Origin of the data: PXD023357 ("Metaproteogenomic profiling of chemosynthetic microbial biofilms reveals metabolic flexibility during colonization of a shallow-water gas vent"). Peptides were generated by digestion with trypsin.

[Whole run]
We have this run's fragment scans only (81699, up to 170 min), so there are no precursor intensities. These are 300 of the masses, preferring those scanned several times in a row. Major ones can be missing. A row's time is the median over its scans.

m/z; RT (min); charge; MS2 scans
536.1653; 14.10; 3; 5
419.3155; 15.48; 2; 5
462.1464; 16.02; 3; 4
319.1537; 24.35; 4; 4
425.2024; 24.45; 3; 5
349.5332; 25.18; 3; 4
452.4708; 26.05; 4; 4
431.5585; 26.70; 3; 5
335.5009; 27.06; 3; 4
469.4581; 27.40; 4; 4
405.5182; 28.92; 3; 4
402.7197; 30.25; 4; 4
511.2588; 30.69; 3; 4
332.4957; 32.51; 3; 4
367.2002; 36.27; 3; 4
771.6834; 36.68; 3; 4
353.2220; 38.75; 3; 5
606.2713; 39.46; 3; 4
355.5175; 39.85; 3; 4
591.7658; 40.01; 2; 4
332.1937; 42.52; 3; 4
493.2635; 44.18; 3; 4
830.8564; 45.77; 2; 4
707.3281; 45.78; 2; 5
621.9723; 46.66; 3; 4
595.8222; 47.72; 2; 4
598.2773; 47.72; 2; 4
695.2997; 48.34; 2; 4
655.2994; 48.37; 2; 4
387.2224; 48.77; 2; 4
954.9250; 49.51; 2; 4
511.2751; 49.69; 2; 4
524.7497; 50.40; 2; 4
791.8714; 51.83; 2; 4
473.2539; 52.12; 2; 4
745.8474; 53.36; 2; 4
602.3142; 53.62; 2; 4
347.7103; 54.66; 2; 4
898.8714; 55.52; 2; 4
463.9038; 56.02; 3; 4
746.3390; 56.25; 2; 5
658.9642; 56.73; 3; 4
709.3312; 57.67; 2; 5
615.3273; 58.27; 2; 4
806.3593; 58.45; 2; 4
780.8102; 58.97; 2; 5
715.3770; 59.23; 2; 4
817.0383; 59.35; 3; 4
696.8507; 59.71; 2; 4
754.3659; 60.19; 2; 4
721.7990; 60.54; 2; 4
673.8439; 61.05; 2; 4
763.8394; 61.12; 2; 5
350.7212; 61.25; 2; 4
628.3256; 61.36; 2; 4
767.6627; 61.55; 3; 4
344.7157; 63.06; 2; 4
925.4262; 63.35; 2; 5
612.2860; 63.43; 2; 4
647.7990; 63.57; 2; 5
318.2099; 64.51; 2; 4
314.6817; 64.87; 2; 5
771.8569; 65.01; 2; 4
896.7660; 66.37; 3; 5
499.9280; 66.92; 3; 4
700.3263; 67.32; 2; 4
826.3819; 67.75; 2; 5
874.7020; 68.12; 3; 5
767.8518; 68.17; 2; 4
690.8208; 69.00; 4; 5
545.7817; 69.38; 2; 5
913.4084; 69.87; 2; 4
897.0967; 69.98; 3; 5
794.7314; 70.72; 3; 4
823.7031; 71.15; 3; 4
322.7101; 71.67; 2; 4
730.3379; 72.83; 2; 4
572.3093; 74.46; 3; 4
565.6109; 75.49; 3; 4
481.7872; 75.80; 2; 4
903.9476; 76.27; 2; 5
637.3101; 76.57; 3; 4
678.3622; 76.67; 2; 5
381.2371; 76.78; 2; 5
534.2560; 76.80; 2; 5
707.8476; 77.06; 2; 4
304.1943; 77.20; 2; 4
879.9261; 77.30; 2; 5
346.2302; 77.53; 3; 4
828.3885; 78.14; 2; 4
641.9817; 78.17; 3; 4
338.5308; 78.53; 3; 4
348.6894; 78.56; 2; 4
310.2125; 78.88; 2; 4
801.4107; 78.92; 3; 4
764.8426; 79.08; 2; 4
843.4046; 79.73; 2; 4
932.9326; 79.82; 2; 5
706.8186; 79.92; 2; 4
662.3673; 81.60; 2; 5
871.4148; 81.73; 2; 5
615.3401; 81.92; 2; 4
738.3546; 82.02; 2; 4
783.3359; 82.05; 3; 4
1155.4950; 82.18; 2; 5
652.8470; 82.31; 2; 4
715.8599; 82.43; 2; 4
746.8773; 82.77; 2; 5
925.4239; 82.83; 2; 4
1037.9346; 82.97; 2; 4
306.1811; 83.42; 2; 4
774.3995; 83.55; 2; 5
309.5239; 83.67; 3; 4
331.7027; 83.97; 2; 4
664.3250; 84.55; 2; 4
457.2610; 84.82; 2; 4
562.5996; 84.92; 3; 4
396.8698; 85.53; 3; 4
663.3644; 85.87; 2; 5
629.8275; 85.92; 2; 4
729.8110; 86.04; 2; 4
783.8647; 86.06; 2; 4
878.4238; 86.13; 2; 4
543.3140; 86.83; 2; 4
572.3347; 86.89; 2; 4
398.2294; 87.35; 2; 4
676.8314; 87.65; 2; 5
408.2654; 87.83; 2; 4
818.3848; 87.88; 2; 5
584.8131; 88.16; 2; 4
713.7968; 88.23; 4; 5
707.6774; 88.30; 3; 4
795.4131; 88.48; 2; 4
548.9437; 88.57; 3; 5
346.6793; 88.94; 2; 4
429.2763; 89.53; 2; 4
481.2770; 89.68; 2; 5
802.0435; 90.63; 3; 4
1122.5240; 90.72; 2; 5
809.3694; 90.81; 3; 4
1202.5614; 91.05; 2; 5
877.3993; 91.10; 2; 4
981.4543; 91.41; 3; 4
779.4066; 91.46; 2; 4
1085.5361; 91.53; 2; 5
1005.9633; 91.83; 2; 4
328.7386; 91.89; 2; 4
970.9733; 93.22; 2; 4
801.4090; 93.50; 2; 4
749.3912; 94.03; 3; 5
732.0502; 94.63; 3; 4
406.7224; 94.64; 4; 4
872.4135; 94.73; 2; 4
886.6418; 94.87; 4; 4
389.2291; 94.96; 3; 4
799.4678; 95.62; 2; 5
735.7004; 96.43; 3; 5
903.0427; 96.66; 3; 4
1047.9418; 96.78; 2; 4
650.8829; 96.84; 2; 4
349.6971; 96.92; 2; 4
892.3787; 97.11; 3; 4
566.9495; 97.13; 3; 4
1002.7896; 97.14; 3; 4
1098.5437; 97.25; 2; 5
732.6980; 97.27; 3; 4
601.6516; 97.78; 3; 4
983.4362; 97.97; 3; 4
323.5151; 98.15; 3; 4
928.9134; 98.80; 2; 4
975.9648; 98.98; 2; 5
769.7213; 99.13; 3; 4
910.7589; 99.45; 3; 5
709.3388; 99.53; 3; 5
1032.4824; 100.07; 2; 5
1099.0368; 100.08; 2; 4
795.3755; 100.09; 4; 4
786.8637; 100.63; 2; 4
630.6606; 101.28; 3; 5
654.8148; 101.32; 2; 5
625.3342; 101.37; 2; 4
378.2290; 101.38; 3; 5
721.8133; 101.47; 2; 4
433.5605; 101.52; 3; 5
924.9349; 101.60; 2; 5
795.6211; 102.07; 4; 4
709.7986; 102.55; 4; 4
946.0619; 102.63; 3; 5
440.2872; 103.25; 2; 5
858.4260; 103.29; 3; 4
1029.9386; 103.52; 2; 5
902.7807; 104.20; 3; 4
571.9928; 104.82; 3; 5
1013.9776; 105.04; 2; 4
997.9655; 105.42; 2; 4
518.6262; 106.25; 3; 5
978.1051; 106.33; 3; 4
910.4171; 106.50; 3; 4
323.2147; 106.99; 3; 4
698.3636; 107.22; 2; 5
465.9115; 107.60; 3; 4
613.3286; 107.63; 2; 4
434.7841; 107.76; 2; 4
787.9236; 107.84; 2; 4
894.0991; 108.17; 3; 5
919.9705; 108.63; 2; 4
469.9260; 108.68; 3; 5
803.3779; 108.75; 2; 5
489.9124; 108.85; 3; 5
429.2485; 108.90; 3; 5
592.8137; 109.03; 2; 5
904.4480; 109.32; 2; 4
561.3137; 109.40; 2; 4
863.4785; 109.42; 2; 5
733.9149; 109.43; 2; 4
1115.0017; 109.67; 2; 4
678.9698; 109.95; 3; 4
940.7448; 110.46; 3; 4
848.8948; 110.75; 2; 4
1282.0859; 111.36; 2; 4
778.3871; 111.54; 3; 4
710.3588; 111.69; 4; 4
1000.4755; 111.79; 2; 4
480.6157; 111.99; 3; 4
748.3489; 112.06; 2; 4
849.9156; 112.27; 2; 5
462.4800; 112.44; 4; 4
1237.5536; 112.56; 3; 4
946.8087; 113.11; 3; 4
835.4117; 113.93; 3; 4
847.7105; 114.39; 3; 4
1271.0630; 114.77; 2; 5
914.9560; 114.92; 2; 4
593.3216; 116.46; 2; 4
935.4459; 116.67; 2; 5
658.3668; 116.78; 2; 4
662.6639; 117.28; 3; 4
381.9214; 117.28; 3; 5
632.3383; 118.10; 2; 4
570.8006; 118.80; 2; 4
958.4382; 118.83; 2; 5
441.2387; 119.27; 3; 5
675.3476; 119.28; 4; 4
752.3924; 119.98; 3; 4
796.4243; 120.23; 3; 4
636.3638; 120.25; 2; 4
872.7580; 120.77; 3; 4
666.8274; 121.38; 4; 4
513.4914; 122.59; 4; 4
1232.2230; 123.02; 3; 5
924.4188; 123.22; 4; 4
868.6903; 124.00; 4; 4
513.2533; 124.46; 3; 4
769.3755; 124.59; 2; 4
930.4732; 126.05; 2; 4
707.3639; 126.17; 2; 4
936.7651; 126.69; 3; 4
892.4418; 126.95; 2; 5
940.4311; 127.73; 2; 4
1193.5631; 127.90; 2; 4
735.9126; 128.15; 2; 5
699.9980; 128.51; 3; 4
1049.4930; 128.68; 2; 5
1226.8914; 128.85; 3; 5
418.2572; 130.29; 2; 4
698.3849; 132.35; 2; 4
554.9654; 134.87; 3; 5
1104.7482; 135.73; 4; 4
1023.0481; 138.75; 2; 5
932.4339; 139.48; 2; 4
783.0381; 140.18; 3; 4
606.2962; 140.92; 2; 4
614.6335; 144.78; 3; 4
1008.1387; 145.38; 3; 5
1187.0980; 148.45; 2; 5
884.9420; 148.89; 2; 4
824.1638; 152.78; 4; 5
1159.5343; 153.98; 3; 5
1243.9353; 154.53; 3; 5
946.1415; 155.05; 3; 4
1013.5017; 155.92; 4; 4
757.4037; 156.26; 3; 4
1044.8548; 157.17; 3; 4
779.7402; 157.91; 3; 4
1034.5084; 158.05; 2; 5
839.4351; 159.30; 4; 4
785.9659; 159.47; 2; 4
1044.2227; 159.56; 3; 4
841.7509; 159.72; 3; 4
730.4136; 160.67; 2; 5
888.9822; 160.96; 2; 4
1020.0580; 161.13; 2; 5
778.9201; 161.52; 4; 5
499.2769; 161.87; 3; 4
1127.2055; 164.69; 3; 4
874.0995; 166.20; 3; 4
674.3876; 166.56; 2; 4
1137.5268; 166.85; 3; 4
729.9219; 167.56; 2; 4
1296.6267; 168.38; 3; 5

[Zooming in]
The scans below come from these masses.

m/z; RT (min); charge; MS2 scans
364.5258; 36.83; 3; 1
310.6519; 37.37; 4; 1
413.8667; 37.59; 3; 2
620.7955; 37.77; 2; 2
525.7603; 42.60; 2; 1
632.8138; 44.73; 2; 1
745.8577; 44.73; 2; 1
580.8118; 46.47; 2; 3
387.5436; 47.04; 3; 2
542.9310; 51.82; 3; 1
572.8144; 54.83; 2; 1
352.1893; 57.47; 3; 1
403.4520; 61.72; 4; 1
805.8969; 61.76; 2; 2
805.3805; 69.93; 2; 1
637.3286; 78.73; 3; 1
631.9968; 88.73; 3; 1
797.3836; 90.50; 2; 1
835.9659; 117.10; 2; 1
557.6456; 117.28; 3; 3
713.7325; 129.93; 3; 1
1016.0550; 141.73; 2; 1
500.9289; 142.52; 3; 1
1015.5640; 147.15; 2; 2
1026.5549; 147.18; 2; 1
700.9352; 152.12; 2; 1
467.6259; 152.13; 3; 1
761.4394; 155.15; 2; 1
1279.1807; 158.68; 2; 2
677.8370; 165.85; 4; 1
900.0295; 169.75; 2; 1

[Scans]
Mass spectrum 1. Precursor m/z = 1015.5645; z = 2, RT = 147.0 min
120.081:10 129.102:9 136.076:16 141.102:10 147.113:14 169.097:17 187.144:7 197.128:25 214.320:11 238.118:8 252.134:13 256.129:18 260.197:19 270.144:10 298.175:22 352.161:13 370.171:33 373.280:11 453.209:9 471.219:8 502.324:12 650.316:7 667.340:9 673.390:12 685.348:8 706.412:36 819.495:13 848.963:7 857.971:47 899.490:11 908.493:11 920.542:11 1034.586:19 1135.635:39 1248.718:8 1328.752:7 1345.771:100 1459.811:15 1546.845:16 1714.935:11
Fragment assignments: y(1) +K at 147.113, y(2) +L at 260.197, y(3) +I at 373.280, y(4) +E at 502.324, y(6) +GF at 706.412, y(7) +I at 819.495, y(8) +T at 920.542, y(9) +N at 1034.586, y(10) +T at 1135.635, y(11) +I at 1248.718, y(12) +P at 1345.771, y(12)(2+) at 673.390, y(13) +N at 1459.811, y(14) +S at 1546.845, y(16) +PA at 1714.935, y(16)(2+) at 857.971, y(17)(2+) +T at 908.493, b(7) at 685.348, y(1)-H2O at 129.102, y(12)-NH3 at 1328.752, y(16)-H2O(2+) at 848.963, y(17)-H2O(2+) at 899.490, b(2)-H2O at 197.128, b(3)-H2O at 298.175, b(7)-H2O at 667.340, a(2) at 187.144, PA-CO internal at 141.102, PA internal at 169.097, PAS-H2O internal at 238.118, TPA-H2O internal at 252.134, PAS internal at 256.129, TPA internal at 270.144, PASN internal at 370.171, immonium F at 120.081
Proposed sequence: ITTPASNPITNTIGFEILK, 0.99

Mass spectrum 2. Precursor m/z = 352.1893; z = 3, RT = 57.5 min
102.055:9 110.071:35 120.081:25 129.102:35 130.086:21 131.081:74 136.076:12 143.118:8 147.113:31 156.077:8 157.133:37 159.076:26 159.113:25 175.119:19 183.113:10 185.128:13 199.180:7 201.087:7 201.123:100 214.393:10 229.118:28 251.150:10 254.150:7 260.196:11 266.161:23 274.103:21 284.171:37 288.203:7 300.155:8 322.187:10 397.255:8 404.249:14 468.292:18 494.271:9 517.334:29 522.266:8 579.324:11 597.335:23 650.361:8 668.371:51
Fragment assignments: y(1) +K at 147.113, y(2) +H at 284.171, y(3) +L at 397.255, y(4) +A at 468.292, y(5) +E at 597.335, y(6) +A at 668.371, b(2) +SA at 159.076, b(3) +D at 274.103, y(1)-H2O at 129.102, y(1)-NH3 at 130.086, y(2)-H2O at 266.161, y(5)-H2O at 579.324, y(6)-H2O at 650.361, a(2) at 131.081, LA-CO internal at 157.133, LA internal at 185.128, AE internal at 201.087, DL-CO internal at 201.123, DL internal at 229.118, LH internal at 251.150, ADL internal at 300.155, ALH internal at 322.187, immonium E at 102.055, immonium H at 110.071
Proposed sequence: SADLAEALHK, 0.99

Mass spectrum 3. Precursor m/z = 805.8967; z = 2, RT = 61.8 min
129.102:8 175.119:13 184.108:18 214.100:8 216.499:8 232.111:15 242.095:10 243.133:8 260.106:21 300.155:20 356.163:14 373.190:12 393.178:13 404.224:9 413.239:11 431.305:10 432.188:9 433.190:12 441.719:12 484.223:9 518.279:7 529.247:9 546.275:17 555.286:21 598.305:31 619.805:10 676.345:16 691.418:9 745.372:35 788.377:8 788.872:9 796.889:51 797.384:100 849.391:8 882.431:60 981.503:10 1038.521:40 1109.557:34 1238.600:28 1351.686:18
Fragment assignments: y(1) +R at 175.119, y(3) +QT at 404.224, y(5) +GH at 598.305, y(6) +F at 745.372, y(7) +H at 882.431, y(7)(2+) at 441.719, y(8) +V at 981.503, y(9) +G at 1038.521, y(10) +A at 1109.557, y(10)(2+) at 555.286, y(11) +E at 1238.600, y(11)(2+) at 619.805, y(12) +L at 1351.686, y(12)(2+) at 676.345, b(2) +QM at 260.106, b(3) +L at 373.190, y(10)-H2O(2+) at 546.275, b(2)-H2O at 242.095, b(3)-NH3 at 356.163, b(4)-H2O at 484.223, b(8)-NH3 at 849.391, a(2) at 232.111, precursor-H2O(2+) at 796.889, precursor-NH3(2+) at 797.384, LE internal at 243.133
Proposed sequence: QMLEAGVHFGHQTR, 0.99

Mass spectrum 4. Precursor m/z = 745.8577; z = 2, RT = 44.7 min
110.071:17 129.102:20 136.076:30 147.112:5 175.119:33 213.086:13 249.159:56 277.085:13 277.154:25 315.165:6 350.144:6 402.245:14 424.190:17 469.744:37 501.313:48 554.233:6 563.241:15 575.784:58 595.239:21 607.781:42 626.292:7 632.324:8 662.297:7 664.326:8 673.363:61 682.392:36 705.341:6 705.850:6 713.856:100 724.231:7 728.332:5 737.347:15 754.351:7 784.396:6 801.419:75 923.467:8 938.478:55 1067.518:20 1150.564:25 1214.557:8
Fragment assignments: y(1) +R at 175.119, y(3) +QV at 402.245, y(4) +V at 501.313, y(6) +GD at 673.363, y(7) +Q at 801.419, y(8) +H at 938.478, y(8)(2+) at 469.744, y(9) +E at 1067.518, y(10) +M(ox) at 1214.557, y(10)(2+) at 607.781, y(11)(2+) +I at 664.326, b(2) +YI at 277.154, b(3) +M(ox) at 424.190, y(7)-NH3 at 784.396, y(10)-CH4SO at 1150.564, y(10)-CH4SO(2+) at 575.784, y(11)-CH4SO(2+) at 632.324, b(5)-CH4SO at 626.292, b(6)-CH4SO at 754.351, a(2) at 249.159, precursor-CH4SO(2+) at 713.856, precursor-NH3(2+) at 737.347, M(ox)E internal at 277.085, immonium H at 110.071, immonium Y at 136.076
Proposed sequence: YIM(ox)EHQGDVQVR, 0.99

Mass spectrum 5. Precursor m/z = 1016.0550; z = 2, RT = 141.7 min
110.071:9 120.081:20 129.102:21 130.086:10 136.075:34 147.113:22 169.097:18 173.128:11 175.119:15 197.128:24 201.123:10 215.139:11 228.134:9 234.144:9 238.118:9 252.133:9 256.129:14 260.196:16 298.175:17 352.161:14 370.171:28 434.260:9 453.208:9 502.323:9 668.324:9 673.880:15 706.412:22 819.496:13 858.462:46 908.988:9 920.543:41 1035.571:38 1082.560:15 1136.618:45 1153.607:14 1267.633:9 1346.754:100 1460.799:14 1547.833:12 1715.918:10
Against scan 1, this peptide measures about 0.98 Da heavier. Shared peaks include that scan's y(1), y(2), y(4), y(6), y(7) and y(8). Moved by the same mass, divided by the ion's charge: that scan's y(9) to 1035.571, y(10) to 1136.618, y(12) to 1346.754, y(12)(2+) to 673.880, y(13) to 1460.799.
Fragment assignments: y(1) +K at 147.113, y(2) +L at 260.196, y(4) +EI at 502.323, y(6) +GF at 706.412, y(7) +I at 819.496, y(8) +T at 920.543, y(9) +N(deam) at 1035.571, y(10) +T at 1136.618, y(12) +PI at 1346.754, y(12)(2+) at 673.880, y(13) +N at 1460.799, y(14) +S at 1547.833, y(16) +PA at 1715.918, y(16)(2+) at 858.462, y(17)(2+) +T at 908.988, b(2) +IT at 215.139, y(1)-H2O at 129.102, y(1)-NH3 at 130.086, b(2)-H2O at 197.128, b(3)-H2O at 298.175, b(7)-NH3 at 668.324, PA internal at 169.097, PAS-H2O internal at 238.118, PAS internal at 256.129, PASN internal at 370.171, immonium F at 120.081
Proposed sequence: ITTPASNPITN(deam)TIGFEILK, 0.99

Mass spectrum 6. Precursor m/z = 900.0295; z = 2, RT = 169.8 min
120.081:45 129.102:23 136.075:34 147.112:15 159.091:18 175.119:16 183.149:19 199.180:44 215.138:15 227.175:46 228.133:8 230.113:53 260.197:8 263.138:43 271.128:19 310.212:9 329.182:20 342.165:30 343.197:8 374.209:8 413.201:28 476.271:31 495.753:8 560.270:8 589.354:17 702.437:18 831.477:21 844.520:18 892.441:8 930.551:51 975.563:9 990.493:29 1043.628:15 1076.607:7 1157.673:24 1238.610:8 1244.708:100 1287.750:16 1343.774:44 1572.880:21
Fragment assignments: y(1) +K at 147.112, y(2) +L at 260.197, y(4) +SE at 476.271, y(5) +L at 589.354, y(6) +L at 702.437, y(7) +E at 831.477, y(8) +V at 930.551, y(9) +I at 1043.628, y(10) +N at 1157.673, y(11) +S at 1244.708, y(12) +V at 1343.774, y(14) +TQ at 1572.880, b(2) +IL at 227.175, y(1)-H2O at 129.102, b(3)-H2O at 310.212, a(2) at 199.180, LT internal at 215.138, QV internal at 228.133, TQ internal at 230.113, TQV internal at 329.182, LTQ internal at 343.197
Proposed sequence: ILTQVSNIVELLSELK, 0.99

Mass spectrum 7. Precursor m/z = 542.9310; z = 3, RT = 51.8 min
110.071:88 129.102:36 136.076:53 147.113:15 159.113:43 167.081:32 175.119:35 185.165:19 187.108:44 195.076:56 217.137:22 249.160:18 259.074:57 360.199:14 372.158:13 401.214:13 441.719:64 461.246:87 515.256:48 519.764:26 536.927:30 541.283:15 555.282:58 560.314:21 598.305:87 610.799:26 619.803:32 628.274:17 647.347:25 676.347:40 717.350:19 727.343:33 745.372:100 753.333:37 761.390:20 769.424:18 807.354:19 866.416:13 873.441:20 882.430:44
Against scan 3, this peptide measures about 15.99 Da heavier. Recurring here: that scan's y(1), y(5), y(6), y(7)(2+), y(10)(2+), y(11)(2+) and y(12)(2+).
Fragment assignments: y(1) +R at 175.119, y(4) +HQT at 541.283, y(5) +G at 598.305, y(6) +F at 745.372, y(7)(2+) +H at 441.719, y(9)(2+) +GV at 519.764, y(10)(2+) +A at 555.282, y(11)(2+) +E at 619.803, y(12)(2+) +L at 676.347, y(11)-H2O(2+) at 610.799, b(2)-NH3 at 259.074, b(3)-NH3 at 372.158, b(6)-H2O at 628.274, b(7)-H2O at 727.343, precursor-H2O(3+) at 536.927, immonium H at 110.071
Proposed sequence: QM(ox)LEAGVHFGHQTR, 0.99

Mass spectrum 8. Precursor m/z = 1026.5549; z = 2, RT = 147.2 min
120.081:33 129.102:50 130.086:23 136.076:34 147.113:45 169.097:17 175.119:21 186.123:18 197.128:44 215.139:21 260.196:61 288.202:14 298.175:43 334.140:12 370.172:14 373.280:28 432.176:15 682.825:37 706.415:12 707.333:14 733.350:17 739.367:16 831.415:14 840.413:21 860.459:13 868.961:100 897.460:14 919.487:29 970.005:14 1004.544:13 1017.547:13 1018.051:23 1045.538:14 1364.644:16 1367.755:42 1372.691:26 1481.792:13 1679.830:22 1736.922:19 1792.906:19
Fragment assignments: y(1) +K at 147.113, y(2) +L at 260.196, y(3) +I at 373.280, y(12) at 1367.755, y(13) +N at 1481.792, y(16) +PAS at 1736.922, y(16)(2+) at 868.961, y(17)(2+) +T at 919.487, y(18)(2+) +T at 970.005, b(2) +IT at 215.139, b(16) at 1679.830, b(17) +I at 1792.906, y(1)-H2O at 129.102, y(1)-NH3 at 130.086, b(2)-H2O at 197.128, b(3)-H2O at 298.175, precursor-H2O(2+) at 1017.547, PA internal at 169.097, PASN internal at 370.172, immonium F at 120.081, precursor-H2O(2+) 13C at 1018.051
Proposed sequence: ITTPASNPITNTIGFEILK and a sodium ion in place of a proton (+21.982 Da), position not fixed by the fragments, 0.40

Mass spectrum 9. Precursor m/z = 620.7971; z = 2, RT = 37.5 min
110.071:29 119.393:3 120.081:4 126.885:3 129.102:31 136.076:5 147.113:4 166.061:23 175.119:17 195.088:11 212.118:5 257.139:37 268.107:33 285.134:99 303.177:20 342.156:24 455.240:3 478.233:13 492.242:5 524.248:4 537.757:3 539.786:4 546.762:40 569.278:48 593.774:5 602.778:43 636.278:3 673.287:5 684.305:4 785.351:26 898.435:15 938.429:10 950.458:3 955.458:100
Fragment assignments: y(1) +R at 175.119, y(2) +Q at 303.177, y(4) +HE at 569.278, y(5) +D at 684.305, y(6) +T at 785.351, y(7) +L at 898.435, y(8) +G at 955.458, y(8)(2+) at 478.233, y(9)(2+) +H at 546.762, b(2) +FH at 285.134, b(3) +G at 342.156, b(4) +L at 455.240, y(8)-NH3 at 938.429, y(9)-H2O(2+) at 537.757, a(2) at 257.139, HG internal at 195.088, immonium H at 110.071, immonium F at 120.081
Proposed sequence: FHGLTDHEQR as its M+1 isotope, 0.99

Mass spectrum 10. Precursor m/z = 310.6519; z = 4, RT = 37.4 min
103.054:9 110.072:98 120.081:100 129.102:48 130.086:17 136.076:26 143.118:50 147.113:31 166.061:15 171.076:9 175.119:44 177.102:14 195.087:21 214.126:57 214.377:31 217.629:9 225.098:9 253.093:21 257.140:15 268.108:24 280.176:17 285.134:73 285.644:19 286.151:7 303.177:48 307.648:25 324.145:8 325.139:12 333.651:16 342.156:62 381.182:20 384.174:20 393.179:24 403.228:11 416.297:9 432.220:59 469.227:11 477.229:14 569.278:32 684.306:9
Fragment assignments: y(1) +R at 175.119, y(2) +Q at 303.177, y(3) +E at 432.220, y(4) +H at 569.278, y(5) +D at 684.306, y(6)(2+) +T at 393.179, b(2) +FH at 285.134, b(3) +G at 342.156, y(2)-NH3 at 286.151, y(5)-H2O(2+) at 333.651, y(6)-H2O(2+) at 384.174, y(8)-H2O(2+) at 469.227, b(3)-H2O at 324.145, a(2) at 257.140, HG internal at 195.087, DH-CO internal at 225.098, DH internal at 253.093, immonium H at 110.072, immonium F at 120.081
Proposed sequence: FHGLTDHEQR, 0.99

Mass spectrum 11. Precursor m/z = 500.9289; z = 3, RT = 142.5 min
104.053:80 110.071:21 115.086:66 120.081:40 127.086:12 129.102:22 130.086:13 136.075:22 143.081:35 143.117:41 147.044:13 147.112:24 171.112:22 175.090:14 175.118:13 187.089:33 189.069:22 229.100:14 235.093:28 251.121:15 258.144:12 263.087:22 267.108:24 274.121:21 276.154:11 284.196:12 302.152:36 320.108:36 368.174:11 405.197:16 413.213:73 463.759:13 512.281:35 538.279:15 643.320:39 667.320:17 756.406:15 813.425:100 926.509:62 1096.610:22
Fragment assignments: y(1) +K at 147.112, y(4) +IHD at 512.281, y(5) +M at 643.320, y(6) +L at 756.406, y(7) +G at 813.425, y(8) +L at 926.509, y(8)(2+) at 463.759, y(10) +GL at 1096.610, b(2) +AA at 143.081, b(3) +M at 274.121, y(1)-H2O at 129.102, y(1)-NH3 at 130.086, a(2) at 115.086, GL-CO internal at 143.117, GL internal at 171.112, MG internal at 189.069, MM-CO internal at 235.093, MM internal at 263.087, GLL internal at 284.196, MGL internal at 302.152, MMG internal at 320.108, immonium M at 104.053, immonium H at 110.071
Proposed sequence: AAMMGLLGLMIHDK, 0.99

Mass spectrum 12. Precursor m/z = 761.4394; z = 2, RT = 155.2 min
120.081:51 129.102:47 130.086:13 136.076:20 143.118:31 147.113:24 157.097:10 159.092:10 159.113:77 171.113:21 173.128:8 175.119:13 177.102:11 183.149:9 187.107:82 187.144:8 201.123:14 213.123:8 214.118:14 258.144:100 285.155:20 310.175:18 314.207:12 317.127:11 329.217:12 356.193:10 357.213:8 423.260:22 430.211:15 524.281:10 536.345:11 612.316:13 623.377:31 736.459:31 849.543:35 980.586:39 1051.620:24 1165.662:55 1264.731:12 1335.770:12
Fragment assignments: y(1) +K at 147.113, y(2) +Y at 310.175, y(3) +L at 423.260, y(4) +L at 536.345, y(5) +S at 623.377, y(6) +L at 736.459, y(7) +I at 849.543, y(8) +M at 980.586, y(9) +A at 1051.620, y(10) +N at 1165.662, y(12) +GI at 1335.770, b(2) +SV at 187.107, b(4) +GI at 357.213, y(1)-H2O at 129.102, y(1)-NH3 at 130.086, b(6)-H2O at 524.281, a(2) at 159.113, a(4) at 329.217, GI-CO internal at 143.118, VG internal at 157.097, GI internal at 171.113, LS-CO internal at 173.128, LS internal at 201.123, GIN internal at 285.155, ILS internal at 314.207, NAM internal at 317.127, GINA internal at 356.193, INAM internal at 430.211, immonium Y at 136.076
Proposed sequence: SVGINAMILSLLYK, 0.99

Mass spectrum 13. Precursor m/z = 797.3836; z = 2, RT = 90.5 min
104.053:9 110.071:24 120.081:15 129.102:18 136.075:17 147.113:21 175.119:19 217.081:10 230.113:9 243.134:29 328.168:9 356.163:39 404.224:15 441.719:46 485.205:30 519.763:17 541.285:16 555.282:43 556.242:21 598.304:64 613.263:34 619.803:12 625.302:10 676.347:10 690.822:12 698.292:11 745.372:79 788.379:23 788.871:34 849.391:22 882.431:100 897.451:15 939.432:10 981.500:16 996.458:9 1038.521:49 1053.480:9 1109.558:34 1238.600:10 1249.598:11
Compared with scan 3, this peptide measures about 17.03 Da lighter. Shared peaks include scan 3's y(7)(2+), y(8), y(9), y(10), y(10)(2+), y(11), y(11)(2+) and y(12)(2+). Moved by the same mass: scan 3's b(3) to 356.163.
Fragment assignments: y(1) +R at 175.119, y(3) +QT at 404.224, y(4) +H at 541.285, y(5) +G at 598.304, y(6) +F at 745.372, y(7) +H at 882.431, y(7)(2+) at 441.719, y(8) +V at 981.500, y(9) +G at 1038.521, y(9)(2+) at 519.763, y(10) +A at 1109.558, y(10)(2+) at 555.282, y(11) +E at 1238.600, y(11)(2+) at 619.803, y(12)(2+) +L at 676.347, b(3) +(pyro)-QML at 356.163, b(4) +E at 485.205, b(5) +A at 556.242, b(6) +G at 613.263, b(8) +VH at 849.391, b(9) +F at 996.458, b(10) +G at 1053.480, a(3) at 328.168, precursor-H2O(2+) at 788.379, precursor-NH3(2+) at 788.871, QT internal at 230.113, LE internal at 243.134, immonium M at 104.053, immonium H at 110.071, immonium F at 120.081
Proposed sequence: (pyro)-QMLEAGVHFGHQTR, 0.99

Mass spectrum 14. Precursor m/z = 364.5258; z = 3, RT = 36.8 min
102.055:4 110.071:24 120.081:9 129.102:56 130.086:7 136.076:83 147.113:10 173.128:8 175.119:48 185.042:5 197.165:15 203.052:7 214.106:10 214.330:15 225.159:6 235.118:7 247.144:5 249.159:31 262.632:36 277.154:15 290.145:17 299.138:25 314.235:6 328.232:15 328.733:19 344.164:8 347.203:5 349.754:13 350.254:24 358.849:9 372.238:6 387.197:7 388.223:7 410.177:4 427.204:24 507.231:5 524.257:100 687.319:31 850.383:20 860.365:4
Fragment assignments: y(1) +R at 175.119, y(2) +D at 290.145, y(3) +H at 427.204, y(3)(2+) at 214.106, y(4) +P at 524.257, y(4)(2+) at 262.632, y(5) +Y at 687.319, y(5)(2+) at 344.164, y(6) +Y at 850.383, y(3)-NH3 at 410.177, y(4)-NH3 at 507.231, b(2)-NH3 at 225.159, b(3)-NH3 at 388.223, precursor-NH3(3+) at 358.849, PH internal at 235.118, IY-CO internal at 249.159, IY internal at 277.154, immonium H at 110.071, immonium Y at 136.076
Proposed sequence: KIYYPHDR, 0.99

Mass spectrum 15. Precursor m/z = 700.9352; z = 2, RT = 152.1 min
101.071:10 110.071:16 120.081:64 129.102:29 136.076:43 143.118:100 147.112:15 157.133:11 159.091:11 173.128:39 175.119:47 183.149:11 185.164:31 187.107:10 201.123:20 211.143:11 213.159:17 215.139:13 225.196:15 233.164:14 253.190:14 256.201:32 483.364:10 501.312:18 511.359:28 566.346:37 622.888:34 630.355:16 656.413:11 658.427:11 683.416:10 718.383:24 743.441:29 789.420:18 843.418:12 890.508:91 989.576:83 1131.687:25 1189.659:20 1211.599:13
Fragment assignments: y(1) +R at 175.119, y(4) +NVI at 501.312, y(5) +E at 630.355, y(6) +L at 743.441, y(7) +F at 890.508, y(9) +KI at 1131.687, y(9)(2+) at 566.346, y(10)(2+) +L at 622.888, b(5) at 511.359, b(6) +F at 658.427, a(2) at 129.102, a(5) at 483.364, VL-CO internal at 185.164, VL internal at 213.159, immonium F at 120.081
Proposed sequence: GVLKIFLENVIR, 0.99

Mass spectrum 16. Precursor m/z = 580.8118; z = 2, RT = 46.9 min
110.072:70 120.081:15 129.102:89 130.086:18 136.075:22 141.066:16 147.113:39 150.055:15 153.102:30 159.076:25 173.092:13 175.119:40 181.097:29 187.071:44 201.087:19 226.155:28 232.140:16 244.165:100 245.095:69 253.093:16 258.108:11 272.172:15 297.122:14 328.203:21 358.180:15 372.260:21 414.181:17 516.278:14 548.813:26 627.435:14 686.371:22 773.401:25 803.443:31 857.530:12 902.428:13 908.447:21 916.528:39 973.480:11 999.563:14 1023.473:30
Fragment assignments: y(1) +K at 147.113, y(2) +P at 244.165, y(3) +K at 372.260, y(7) at 803.443, y(8) +L at 916.528, b(2) +PM(ox) at 245.095, b(3) +L at 358.180, y(1)-H2O at 129.102, y(1)-NH3 at 130.086, y(2)-H2O at 226.155, y(9)-CH4SO at 999.563, b(2)-CH4SO at 181.097, precursor-CH4SO(2+) at 548.813
Proposed sequence: PM(ox)LGC(cam)TIKPK, 0.98

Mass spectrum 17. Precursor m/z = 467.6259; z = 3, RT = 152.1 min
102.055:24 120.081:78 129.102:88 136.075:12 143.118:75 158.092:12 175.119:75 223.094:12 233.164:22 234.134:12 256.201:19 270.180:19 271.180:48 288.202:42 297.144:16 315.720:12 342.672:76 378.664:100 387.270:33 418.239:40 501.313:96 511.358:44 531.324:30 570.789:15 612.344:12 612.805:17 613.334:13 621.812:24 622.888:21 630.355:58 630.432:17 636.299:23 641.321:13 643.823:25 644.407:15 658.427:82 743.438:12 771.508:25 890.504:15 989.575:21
The same neutral mass as scan 15, in a different charge state and at about the same time. Shared peaks include scan 15's b(5), b(6), y(1), y(4), y(5), y(6), y(7) and y(10)(2+).
Fragment assignments: y(1) +R at 175.119, y(2) +I at 288.202, y(3) +V at 387.270, y(4) +N at 501.313, y(5) +E at 630.355, y(6) +L at 743.438, y(7) +F at 890.504, y(10)(2+) +LKI at 622.888, b(3) +GVL at 270.180, b(5) +KI at 511.358, b(6) +F at 658.427, b(7) +L at 771.508, y(1)-NH3 at 158.092, y(5)-H2O at 612.344, y(5)-NH3 at 613.334, a(2) at 129.102, a(6) at 630.432, immonium E at 102.055, immonium F at 120.081
Proposed sequence: GVLKIFLENVIR, 0.99

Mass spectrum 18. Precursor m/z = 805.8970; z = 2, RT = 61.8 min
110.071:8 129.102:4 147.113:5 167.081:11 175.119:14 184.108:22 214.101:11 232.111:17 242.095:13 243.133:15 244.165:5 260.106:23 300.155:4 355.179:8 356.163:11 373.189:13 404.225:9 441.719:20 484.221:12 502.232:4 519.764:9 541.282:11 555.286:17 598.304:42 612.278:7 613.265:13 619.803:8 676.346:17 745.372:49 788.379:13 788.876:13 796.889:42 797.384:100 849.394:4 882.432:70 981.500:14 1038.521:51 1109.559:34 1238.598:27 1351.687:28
Same precursor as scan 3 and at about the same time. The peaks in common include scan 3's y(8), y(9), y(10), y(10)(2+), y(11), y(11)(2+), y(12) and y(12)(2+).
Fragment assignments: y(1) +R at 175.119, y(3) +QT at 404.225, y(4) +H at 541.282, y(5) +G at 598.304, y(6) +F at 745.372, y(7) +H at 882.432, y(7)(2+) at 441.719, y(8) +V at 981.500, y(9) +G at 1038.521, y(9)(2+) at 519.764, y(10) +A at 1109.559, y(10)(2+) at 555.286, y(11) +E at 1238.598, y(11)(2+) at 619.803, y(12) +L at 1351.687, y(12)(2+) at 676.346, b(2) +QM at 260.106, b(3) +L at 373.189, b(4) +E at 502.232, b(2)-H2O at 242.095, b(3)-H2O at 355.179, b(3)-NH3 at 356.163, b(4)-H2O at 484.221, b(6)-H2O at 612.278, b(6)-NH3 at 613.265, b(8)-NH3 at 849.394, a(2) at 232.111, precursor-H2O(2+) at 796.889, precursor-NH3(2+) at 797.384, LE internal at 243.133, immonium H at 110.071
Proposed sequence: QMLEAGVHFGHQTR, 0.99

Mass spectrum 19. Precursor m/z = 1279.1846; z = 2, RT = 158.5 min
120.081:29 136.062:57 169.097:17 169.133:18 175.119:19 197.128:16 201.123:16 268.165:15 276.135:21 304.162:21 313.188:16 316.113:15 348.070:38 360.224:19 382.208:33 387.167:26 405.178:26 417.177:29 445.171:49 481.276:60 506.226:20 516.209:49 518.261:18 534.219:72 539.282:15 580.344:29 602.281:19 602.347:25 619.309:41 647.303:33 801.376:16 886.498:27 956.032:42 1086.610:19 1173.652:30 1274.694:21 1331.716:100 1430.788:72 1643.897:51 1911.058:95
Fragment assignments: y(4) at 360.224, y(6) +LE at 602.347, y(9) +NAV at 886.498, y(11) +SI at 1086.610, y(12) +S at 1173.652, y(13) +T at 1274.694, y(14) +G at 1331.716, y(15) +V at 1430.788, y(17) +NV at 1643.897, y(20) +PAV at 1911.058, y(20)(2+) at 956.032, b(3) +EEG at 316.113, b(5) +FA at 534.219, b(6) +I at 647.303, y(2)-NH3 at 201.123, b(4)-H2O at 445.171, b(5)-H2O at 516.209, a(5) at 506.226, a(6) at 619.309, PA internal at 169.097, PAV internal at 268.165, GFA internal at 276.135, VNV internal at 313.188, PAVN internal at 382.208, EGFA internal at 405.178, PAVNV internal at 481.276, PAVNVV internal at 580.344, immonium F at 120.081
Proposed sequence: EEGFAIPAVNVVGTSSINAVLEAAAK, 0.90

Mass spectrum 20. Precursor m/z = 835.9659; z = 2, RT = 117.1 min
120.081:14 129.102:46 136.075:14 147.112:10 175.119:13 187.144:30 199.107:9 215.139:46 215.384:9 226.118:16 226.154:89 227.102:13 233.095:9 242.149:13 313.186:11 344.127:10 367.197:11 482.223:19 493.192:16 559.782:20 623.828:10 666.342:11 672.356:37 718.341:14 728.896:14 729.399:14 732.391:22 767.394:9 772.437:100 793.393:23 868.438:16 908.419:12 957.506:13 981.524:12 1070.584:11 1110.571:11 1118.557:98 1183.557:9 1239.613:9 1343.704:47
Fragment assignments: y(1) +R at 175.119, y(7) at 793.393, y(8) +D at 908.419, y(10) +PI at 1118.557, y(10)(2+) at 559.782, y(11)(2+) +K at 623.828, y(12) +P at 1343.704, y(12)(2+) at 672.356, y(13)(2+) +L at 728.896, b(2) +TL at 215.139, a(2) at 187.144, PK internal at 226.154, immonium F at 120.081, y(13)(2+) 13C at 729.399
Proposed sequence: TLLPKPIDQFASANR, 0.99

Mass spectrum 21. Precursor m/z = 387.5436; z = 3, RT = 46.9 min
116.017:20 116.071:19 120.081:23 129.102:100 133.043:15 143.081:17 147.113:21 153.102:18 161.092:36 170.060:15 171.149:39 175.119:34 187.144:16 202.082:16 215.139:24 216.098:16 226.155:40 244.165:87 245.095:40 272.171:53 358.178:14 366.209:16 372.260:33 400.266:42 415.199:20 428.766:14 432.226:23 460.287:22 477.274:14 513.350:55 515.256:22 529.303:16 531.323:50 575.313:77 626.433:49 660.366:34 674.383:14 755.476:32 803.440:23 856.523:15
The same neutral mass as scan 16, in a different charge state and at about the same time. Recurring here: that scan's b(2), b(3), y(1), y(2), y(3) and y(7).
Fragment assignments: y(1) +K at 147.113, y(2) +P at 244.165, y(3) +K at 372.260, y(7) at 803.440, b(2) +PM(ox) at 245.095, b(3) +L at 358.178, b(4) +G at 415.199, y(1)-H2O at 129.102, y(2)-H2O at 226.155, precursor-CH4SO(3+) at 366.209, immonium C(cam) at 133.043
Proposed sequence: PM(ox)LGC(cam)TIKPK, 0.98

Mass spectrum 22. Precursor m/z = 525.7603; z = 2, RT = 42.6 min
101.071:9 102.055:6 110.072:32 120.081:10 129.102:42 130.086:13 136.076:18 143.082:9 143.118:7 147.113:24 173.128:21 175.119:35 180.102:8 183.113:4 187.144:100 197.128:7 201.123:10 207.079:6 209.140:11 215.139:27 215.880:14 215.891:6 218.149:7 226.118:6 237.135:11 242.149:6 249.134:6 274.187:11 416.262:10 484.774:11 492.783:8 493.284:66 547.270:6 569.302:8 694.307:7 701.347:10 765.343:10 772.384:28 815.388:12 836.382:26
Fragment assignments: y(1) +K at 147.113, y(2) +A at 218.149, y(5) +DDV at 547.270, y(6) +M(ox) at 694.307, y(7) +A at 765.343, y(8) +A at 836.382, b(2) +TL at 215.139, y(1)-H2O at 129.102, y(1)-NH3 at 130.086, y(2)-NH3 at 201.123, y(7)-CH4SO at 701.347, y(8)-CH4SO at 772.384, b(2)-H2O at 197.128, a(2) at 187.144
Proposed sequence: TLAAM(ox)DDVAK, 0.99

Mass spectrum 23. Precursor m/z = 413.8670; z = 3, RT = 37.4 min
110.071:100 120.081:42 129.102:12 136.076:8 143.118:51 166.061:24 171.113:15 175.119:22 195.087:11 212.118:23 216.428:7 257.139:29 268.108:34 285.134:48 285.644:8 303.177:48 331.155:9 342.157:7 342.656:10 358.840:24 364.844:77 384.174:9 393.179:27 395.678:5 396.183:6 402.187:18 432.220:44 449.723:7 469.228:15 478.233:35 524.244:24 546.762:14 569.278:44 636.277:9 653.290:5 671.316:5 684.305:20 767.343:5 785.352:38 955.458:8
Same neutral mass as scan 10, in a different charge state and at about the same time. The peaks in common include scan 10's b(2), b(3), y(1), y(2), y(3), y(4), y(5) and y(6)(2+).
Fragment assignments: y(1) +R at 175.119, y(2) +Q at 303.177, y(3) +E at 432.220, y(4) +H at 569.278, y(5) +D at 684.305, y(5)(2+) at 342.656, y(6) +T at 785.352, y(6)(2+) at 393.179, y(7)(2+) +L at 449.723, y(8) +G at 955.458, y(8)(2+) at 478.233, y(9)(2+) +H at 546.762, y(9)(3+) at 364.844, b(2) +FH at 285.134, b(3) +G at 342.157, b(6) +LTD at 671.316, y(6)-H2O at 767.343, y(6)-H2O(2+) at 384.174, y(8)-H2O(2+) at 469.228, a(2) at 257.139, GL-CO internal at 143.118, GL internal at 171.113, HG internal at 195.087, immonium H at 110.071, immonium F at 120.081
Proposed sequence: FHGLTDHEQR, 0.99

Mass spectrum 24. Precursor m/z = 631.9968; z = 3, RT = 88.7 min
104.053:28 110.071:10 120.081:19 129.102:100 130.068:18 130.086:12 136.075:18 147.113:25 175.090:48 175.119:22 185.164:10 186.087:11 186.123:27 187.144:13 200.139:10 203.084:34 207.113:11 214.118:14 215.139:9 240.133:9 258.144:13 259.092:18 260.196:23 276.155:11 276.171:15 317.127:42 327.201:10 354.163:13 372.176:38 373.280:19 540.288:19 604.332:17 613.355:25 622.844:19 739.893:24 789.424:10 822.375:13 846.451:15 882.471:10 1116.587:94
Fragment assignments: y(1) +K at 147.113, y(2) +E at 276.155, y(5) +TNI at 604.332, y(10) at 1116.587, y(11)(2+) +K at 622.844, y(13)(2+) +SF at 739.893, y(14)(2+) +V at 789.424, y(15)(2+) +N at 846.451, b(2) +MA at 203.084, b(3) +N at 317.127, y(1)-H2O at 129.102, y(1)-NH3 at 130.086, y(2)-H2O at 258.144, y(2)-NH3(2+) at 130.068, a(2) at 175.090, AN internal at 186.087, NV-CO internal at 186.123, NV internal at 214.118, FK internal at 276.171, immonium M at 104.053, immonium F at 120.081
Proposed sequence: MANVSFKPNTTVTNIEK, 0.99

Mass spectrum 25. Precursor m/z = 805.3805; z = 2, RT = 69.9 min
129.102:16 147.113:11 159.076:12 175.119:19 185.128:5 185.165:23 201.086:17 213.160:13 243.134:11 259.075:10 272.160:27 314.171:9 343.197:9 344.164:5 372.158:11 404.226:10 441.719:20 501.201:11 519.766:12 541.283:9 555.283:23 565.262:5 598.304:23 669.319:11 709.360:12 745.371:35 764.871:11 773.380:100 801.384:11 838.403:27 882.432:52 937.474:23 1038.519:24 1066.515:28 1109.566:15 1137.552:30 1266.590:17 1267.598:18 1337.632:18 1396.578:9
Relative to scan 13, the neutral mass is about 15.99 Da heavier. Recurring here: that scan's y(5), y(6), y(7), y(7)(2+), y(9), y(9)(2+), y(10) and y(10)(2+). Shifted by that mass: scan 13's b(3) to 372.158, b(4) to 501.201.
Fragment assignments: y(1) +R at 175.119, y(3) +QT at 404.226, y(4) +H at 541.283, y(5) +G at 598.304, y(6) +F at 745.371, y(7) +H at 882.432, y(7)(2+) at 441.719, y(9) +GV at 1038.519, y(9)(2+) at 519.766, y(10) +A at 1109.566, y(10)(2+) at 555.283, b(2) +(pyro)-QM(ox) at 259.075, b(3) +L at 372.158, b(4) +E at 501.201, b(6)-CH4SO at 565.262, b(8)-CH4SO at 801.384, a(3) at 344.164, precursor-CH4SO(2+) at 773.380, LEA internal at 314.171
Proposed sequence: (pyro)-QM(ox)LEAGVHFGHQTR, 0.99

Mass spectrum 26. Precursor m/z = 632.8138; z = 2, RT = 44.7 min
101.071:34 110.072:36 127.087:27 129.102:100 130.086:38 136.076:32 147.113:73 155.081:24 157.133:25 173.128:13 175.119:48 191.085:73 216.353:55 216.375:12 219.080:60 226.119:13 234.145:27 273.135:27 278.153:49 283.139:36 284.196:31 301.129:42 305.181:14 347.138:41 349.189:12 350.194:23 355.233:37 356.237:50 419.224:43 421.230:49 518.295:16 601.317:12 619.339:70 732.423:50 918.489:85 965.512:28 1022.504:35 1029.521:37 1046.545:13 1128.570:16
Fragment assignments: y(1) +K at 147.113, y(2) +S at 234.145, y(3) +A at 305.181, y(4) +N at 419.224, y(6) +SI at 619.339, y(7) +I at 732.423, y(9) +GE at 918.489, y(10) +Q at 1046.545, b(2) +M(ox)A at 219.080, b(3) +Q at 347.138, y(1)-H2O at 129.102, y(1)-NH3 at 130.086, y(10)-NH3 at 1029.521, b(2)-CH4SO at 155.081, b(3)-CH4SO at 283.139, a(2) at 191.085, immonium Q at 101.071
Proposed sequence: M(ox)AQGEISINASK, 0.99

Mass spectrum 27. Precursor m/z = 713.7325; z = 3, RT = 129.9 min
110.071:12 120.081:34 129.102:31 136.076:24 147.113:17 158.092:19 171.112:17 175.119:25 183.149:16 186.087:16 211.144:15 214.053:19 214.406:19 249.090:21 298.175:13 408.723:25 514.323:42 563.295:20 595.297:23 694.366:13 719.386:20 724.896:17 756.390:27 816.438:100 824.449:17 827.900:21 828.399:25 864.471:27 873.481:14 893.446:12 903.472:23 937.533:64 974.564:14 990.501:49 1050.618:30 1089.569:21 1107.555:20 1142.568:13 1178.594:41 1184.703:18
Fragment assignments: y(1) +R at 175.119, y(5) at 563.295, y(7) +GV at 719.386, y(8) +P at 816.438, y(8)(2+) at 408.723, y(9) +S at 903.472, y(10) +S at 990.501, y(11) +V at 1089.569, b(2) +VA at 171.112, b(8) at 824.449, b(9) +L at 937.533, b(10) +I at 1050.618, y(1)-NH3 at 158.092
Proposed sequence: VAELKPDALIVSSPGVVAM(ox)AR, 0.99

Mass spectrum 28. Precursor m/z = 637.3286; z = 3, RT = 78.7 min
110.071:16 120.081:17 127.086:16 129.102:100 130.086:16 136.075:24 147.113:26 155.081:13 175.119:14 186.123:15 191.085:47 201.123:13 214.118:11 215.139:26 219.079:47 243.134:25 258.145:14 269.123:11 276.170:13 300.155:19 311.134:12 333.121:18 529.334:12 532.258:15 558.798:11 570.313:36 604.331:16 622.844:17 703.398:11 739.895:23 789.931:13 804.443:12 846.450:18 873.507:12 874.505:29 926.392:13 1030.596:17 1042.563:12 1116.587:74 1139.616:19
Against scan 24, this peptide measures about 16.00 Da heavier. Recurring here: that scan's y(1), y(5), y(10), y(11)(2+), y(13)(2+) and y(15)(2+). Moved by the same mass: that scan's b(2) to 219.079, b(3) to 333.121.
Fragment assignments: y(1) +K at 147.113, y(5) at 604.331, y(6) +V at 703.398, y(7) +T at 804.443, y(10) +PNT at 1116.587, y(10)(2+) at 558.798, y(11)(2+) +K at 622.844, y(13)(2+) +SF at 739.895, y(15)(2+) +NV at 846.450, b(2) +M(ox)A at 219.079, b(3) +N at 333.121, y(1)-H2O at 129.102, y(1)-NH3 at 130.086, y(2)-H2O at 258.145, b(2)-CH4SO at 155.081, b(3)-CH4SO at 269.123, a(2) at 191.085, NV-CO internal at 186.123, TV internal at 201.123, NV internal at 214.118, IE-CO internal at 215.139, IE internal at 243.134, FK internal at 276.170, immonium F at 120.081
Proposed sequence: M(ox)ANVSFKPNTTVTNIEK, 0.99

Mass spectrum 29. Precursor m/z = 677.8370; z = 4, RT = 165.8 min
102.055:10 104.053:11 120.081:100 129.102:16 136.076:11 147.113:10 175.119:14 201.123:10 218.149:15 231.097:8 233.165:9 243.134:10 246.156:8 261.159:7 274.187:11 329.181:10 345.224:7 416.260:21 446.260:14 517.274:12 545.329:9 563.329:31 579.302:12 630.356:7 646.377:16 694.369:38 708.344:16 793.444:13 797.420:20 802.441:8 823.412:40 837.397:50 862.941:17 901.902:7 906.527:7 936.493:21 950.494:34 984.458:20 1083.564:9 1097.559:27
Fragment assignments: no assignments
Proposed sequence: none found

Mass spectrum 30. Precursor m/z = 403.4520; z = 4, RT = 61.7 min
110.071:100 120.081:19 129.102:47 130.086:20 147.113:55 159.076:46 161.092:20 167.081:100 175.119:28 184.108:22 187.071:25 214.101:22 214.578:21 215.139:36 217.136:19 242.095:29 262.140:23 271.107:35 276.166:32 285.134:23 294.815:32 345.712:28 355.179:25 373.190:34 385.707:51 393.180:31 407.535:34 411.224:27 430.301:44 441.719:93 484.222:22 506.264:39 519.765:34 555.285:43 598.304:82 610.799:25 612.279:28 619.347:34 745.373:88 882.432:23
Same neutral mass as scan 3, in a different charge state and at about the same time. Shared peaks include scan 3's b(3), y(1), y(5), y(6), y(7), y(7)(2+) and y(10)(2+).
Fragment assignments: y(1) +R at 175.119, y(2) +T at 276.166, y(5) +GHQ at 598.304, y(6) +F at 745.373, y(7) +H at 882.432, y(7)(2+) at 441.719, y(7)(3+) at 294.815, y(9)(2+) +GV at 519.765, y(10)(2+) +A at 555.285, b(3) +QML at 373.190, y(4)-H2O(2+) at 262.140, y(11)-H2O(2+) at 610.799, b(2)-H2O at 242.095, b(3)-H2O at 355.179, b(4)-H2O at 484.222, b(6)-H2O at 612.279, HF internal at 285.134, immonium H at 110.071, immonium F at 120.081
Proposed sequence: QMLEAGVHFGHQTR, 0.99

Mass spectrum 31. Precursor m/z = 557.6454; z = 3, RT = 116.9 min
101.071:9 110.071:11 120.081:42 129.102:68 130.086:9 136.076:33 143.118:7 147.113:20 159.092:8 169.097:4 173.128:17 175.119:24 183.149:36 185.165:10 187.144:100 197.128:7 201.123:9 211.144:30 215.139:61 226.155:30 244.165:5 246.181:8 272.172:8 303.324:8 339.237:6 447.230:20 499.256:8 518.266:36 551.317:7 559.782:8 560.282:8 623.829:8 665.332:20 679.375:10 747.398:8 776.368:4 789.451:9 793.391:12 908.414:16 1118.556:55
The same neutral mass as scan 20, at another charge and at about the same time. Shared peaks include scan 20's b(2), y(1), y(7), y(8), y(10), y(10)(2+) and y(11)(2+).
Fragment assignments: y(1) +R at 175.119, y(4) +SAN at 447.230, y(5) +A at 518.266, y(6) +F at 665.332, y(7) +Q at 793.391, y(8) +D at 908.414, y(10) +PI at 1118.556, y(10)(2+) at 559.782, y(11)(2+) +K at 623.829, b(2) +TL at 215.139, y(7)-NH3 at 776.368, b(2)-H2O at 197.128, a(2) at 187.144, LP-CO internal at 183.149, LP internal at 211.144, PK internal at 226.155, LPK internal at 339.237, PKPID internal at 551.317, PKPIDQ internal at 679.375, immonium Q at 101.071, immonium F at 120.081, y(10)(2+) 13C at 560.282
Proposed sequence: TLLPKPIDQFASANR, 0.99

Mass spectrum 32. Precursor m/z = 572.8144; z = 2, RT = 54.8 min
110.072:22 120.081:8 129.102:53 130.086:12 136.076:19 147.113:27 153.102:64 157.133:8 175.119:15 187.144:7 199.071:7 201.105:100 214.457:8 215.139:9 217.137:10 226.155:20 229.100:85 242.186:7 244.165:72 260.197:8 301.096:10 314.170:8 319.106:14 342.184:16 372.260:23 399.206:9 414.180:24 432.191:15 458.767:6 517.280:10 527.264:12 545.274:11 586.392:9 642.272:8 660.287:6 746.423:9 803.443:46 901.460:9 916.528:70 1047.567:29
Relative to scan 21, this peptide measures about 15.99 Da lighter. Shared peaks include scan 21's y(1), y(2), y(3) and y(7). Moved by the same mass: that scan's b(2) to 229.100, b(3) to 342.184, b(4) to 399.206.
Fragment assignments: y(1) +K at 147.113, y(2) +P at 244.165, y(3) +K at 372.260, y(5) +TI at 586.392, y(6) +C(cam) at 746.423, y(7) +G at 803.443, y(8) +L at 916.528, y(8)(2+) at 458.767, y(9) +M at 1047.567, b(2) +PM at 229.100, b(3) +L at 342.184, b(4) +G at 399.206, b(6) +C(cam)T at 660.287, b(8) +IK at 901.460, y(1)-H2O at 129.102, y(1)-NH3 at 130.086, y(2)-H2O at 226.155, b(6)-H2O at 642.272, a(2) at 201.105, TI-CO internal at 187.144, TI internal at 215.139, IK internal at 242.186, GC(cam)T-H2O internal at 301.096, GC(cam)T internal at 319.106, LGC(cam)T internal at 432.191
Proposed sequence: PMLGC(cam)TIKPK, 0.99

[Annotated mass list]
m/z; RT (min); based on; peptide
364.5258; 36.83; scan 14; KIYYPHDR
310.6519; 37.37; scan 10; FHGLTDHEQR
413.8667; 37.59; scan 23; FHGLTDHEQR
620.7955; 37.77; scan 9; FHGLTDHEQR as its M+1 isotope
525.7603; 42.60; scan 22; TLAAM(ox)DDVAK
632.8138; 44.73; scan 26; M(ox)AQGEISINASK
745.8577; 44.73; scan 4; YIM(ox)EHQGDVQVR
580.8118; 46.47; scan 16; PM(ox)LGC(cam)TIKPK
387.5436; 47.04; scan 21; PM(ox)LGC(cam)TIKPK
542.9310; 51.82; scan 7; QM(ox)LEAGVHFGHQTR
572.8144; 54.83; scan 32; PMLGC(cam)TIKPK
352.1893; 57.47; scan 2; SADLAEALHK
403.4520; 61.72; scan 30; QMLEAGVHFGHQTR
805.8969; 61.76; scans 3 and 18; QMLEAGVHFGHQTR
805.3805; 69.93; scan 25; (pyro)-QM(ox)LEAGVHFGHQTR
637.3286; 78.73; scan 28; M(ox)ANVSFKPNTTVTNIEK
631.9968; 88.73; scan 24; MANVSFKPNTTVTNIEK
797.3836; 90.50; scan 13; (pyro)-QMLEAGVHFGHQTR
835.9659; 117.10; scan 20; TLLPKPIDQFASANR
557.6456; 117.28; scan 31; TLLPKPIDQFASANR
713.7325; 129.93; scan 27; VAELKPDALIVSSPGVVAM(ox)AR
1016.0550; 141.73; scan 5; ITTPASNPITN(deam)TIGFEILK
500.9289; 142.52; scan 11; AAMMGLLGLMIHDK
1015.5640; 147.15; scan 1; ITTPASNPITNTIGFEILK
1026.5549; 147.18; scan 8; ITTPASNPITNTIGFEILK plus a sodium ion in place of a proton (+21.982 Da), site not determined (only a guess)
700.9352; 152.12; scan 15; GVLKIFLENVIR
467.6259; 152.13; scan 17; GVLKIFLENVIR
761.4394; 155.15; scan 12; SVGINAMILSLLYK
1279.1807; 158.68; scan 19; EEGFAIPAVNVVGTSSINAVLEAAAK
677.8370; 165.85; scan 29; unknown
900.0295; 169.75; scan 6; ILTQVSNIVELLSELK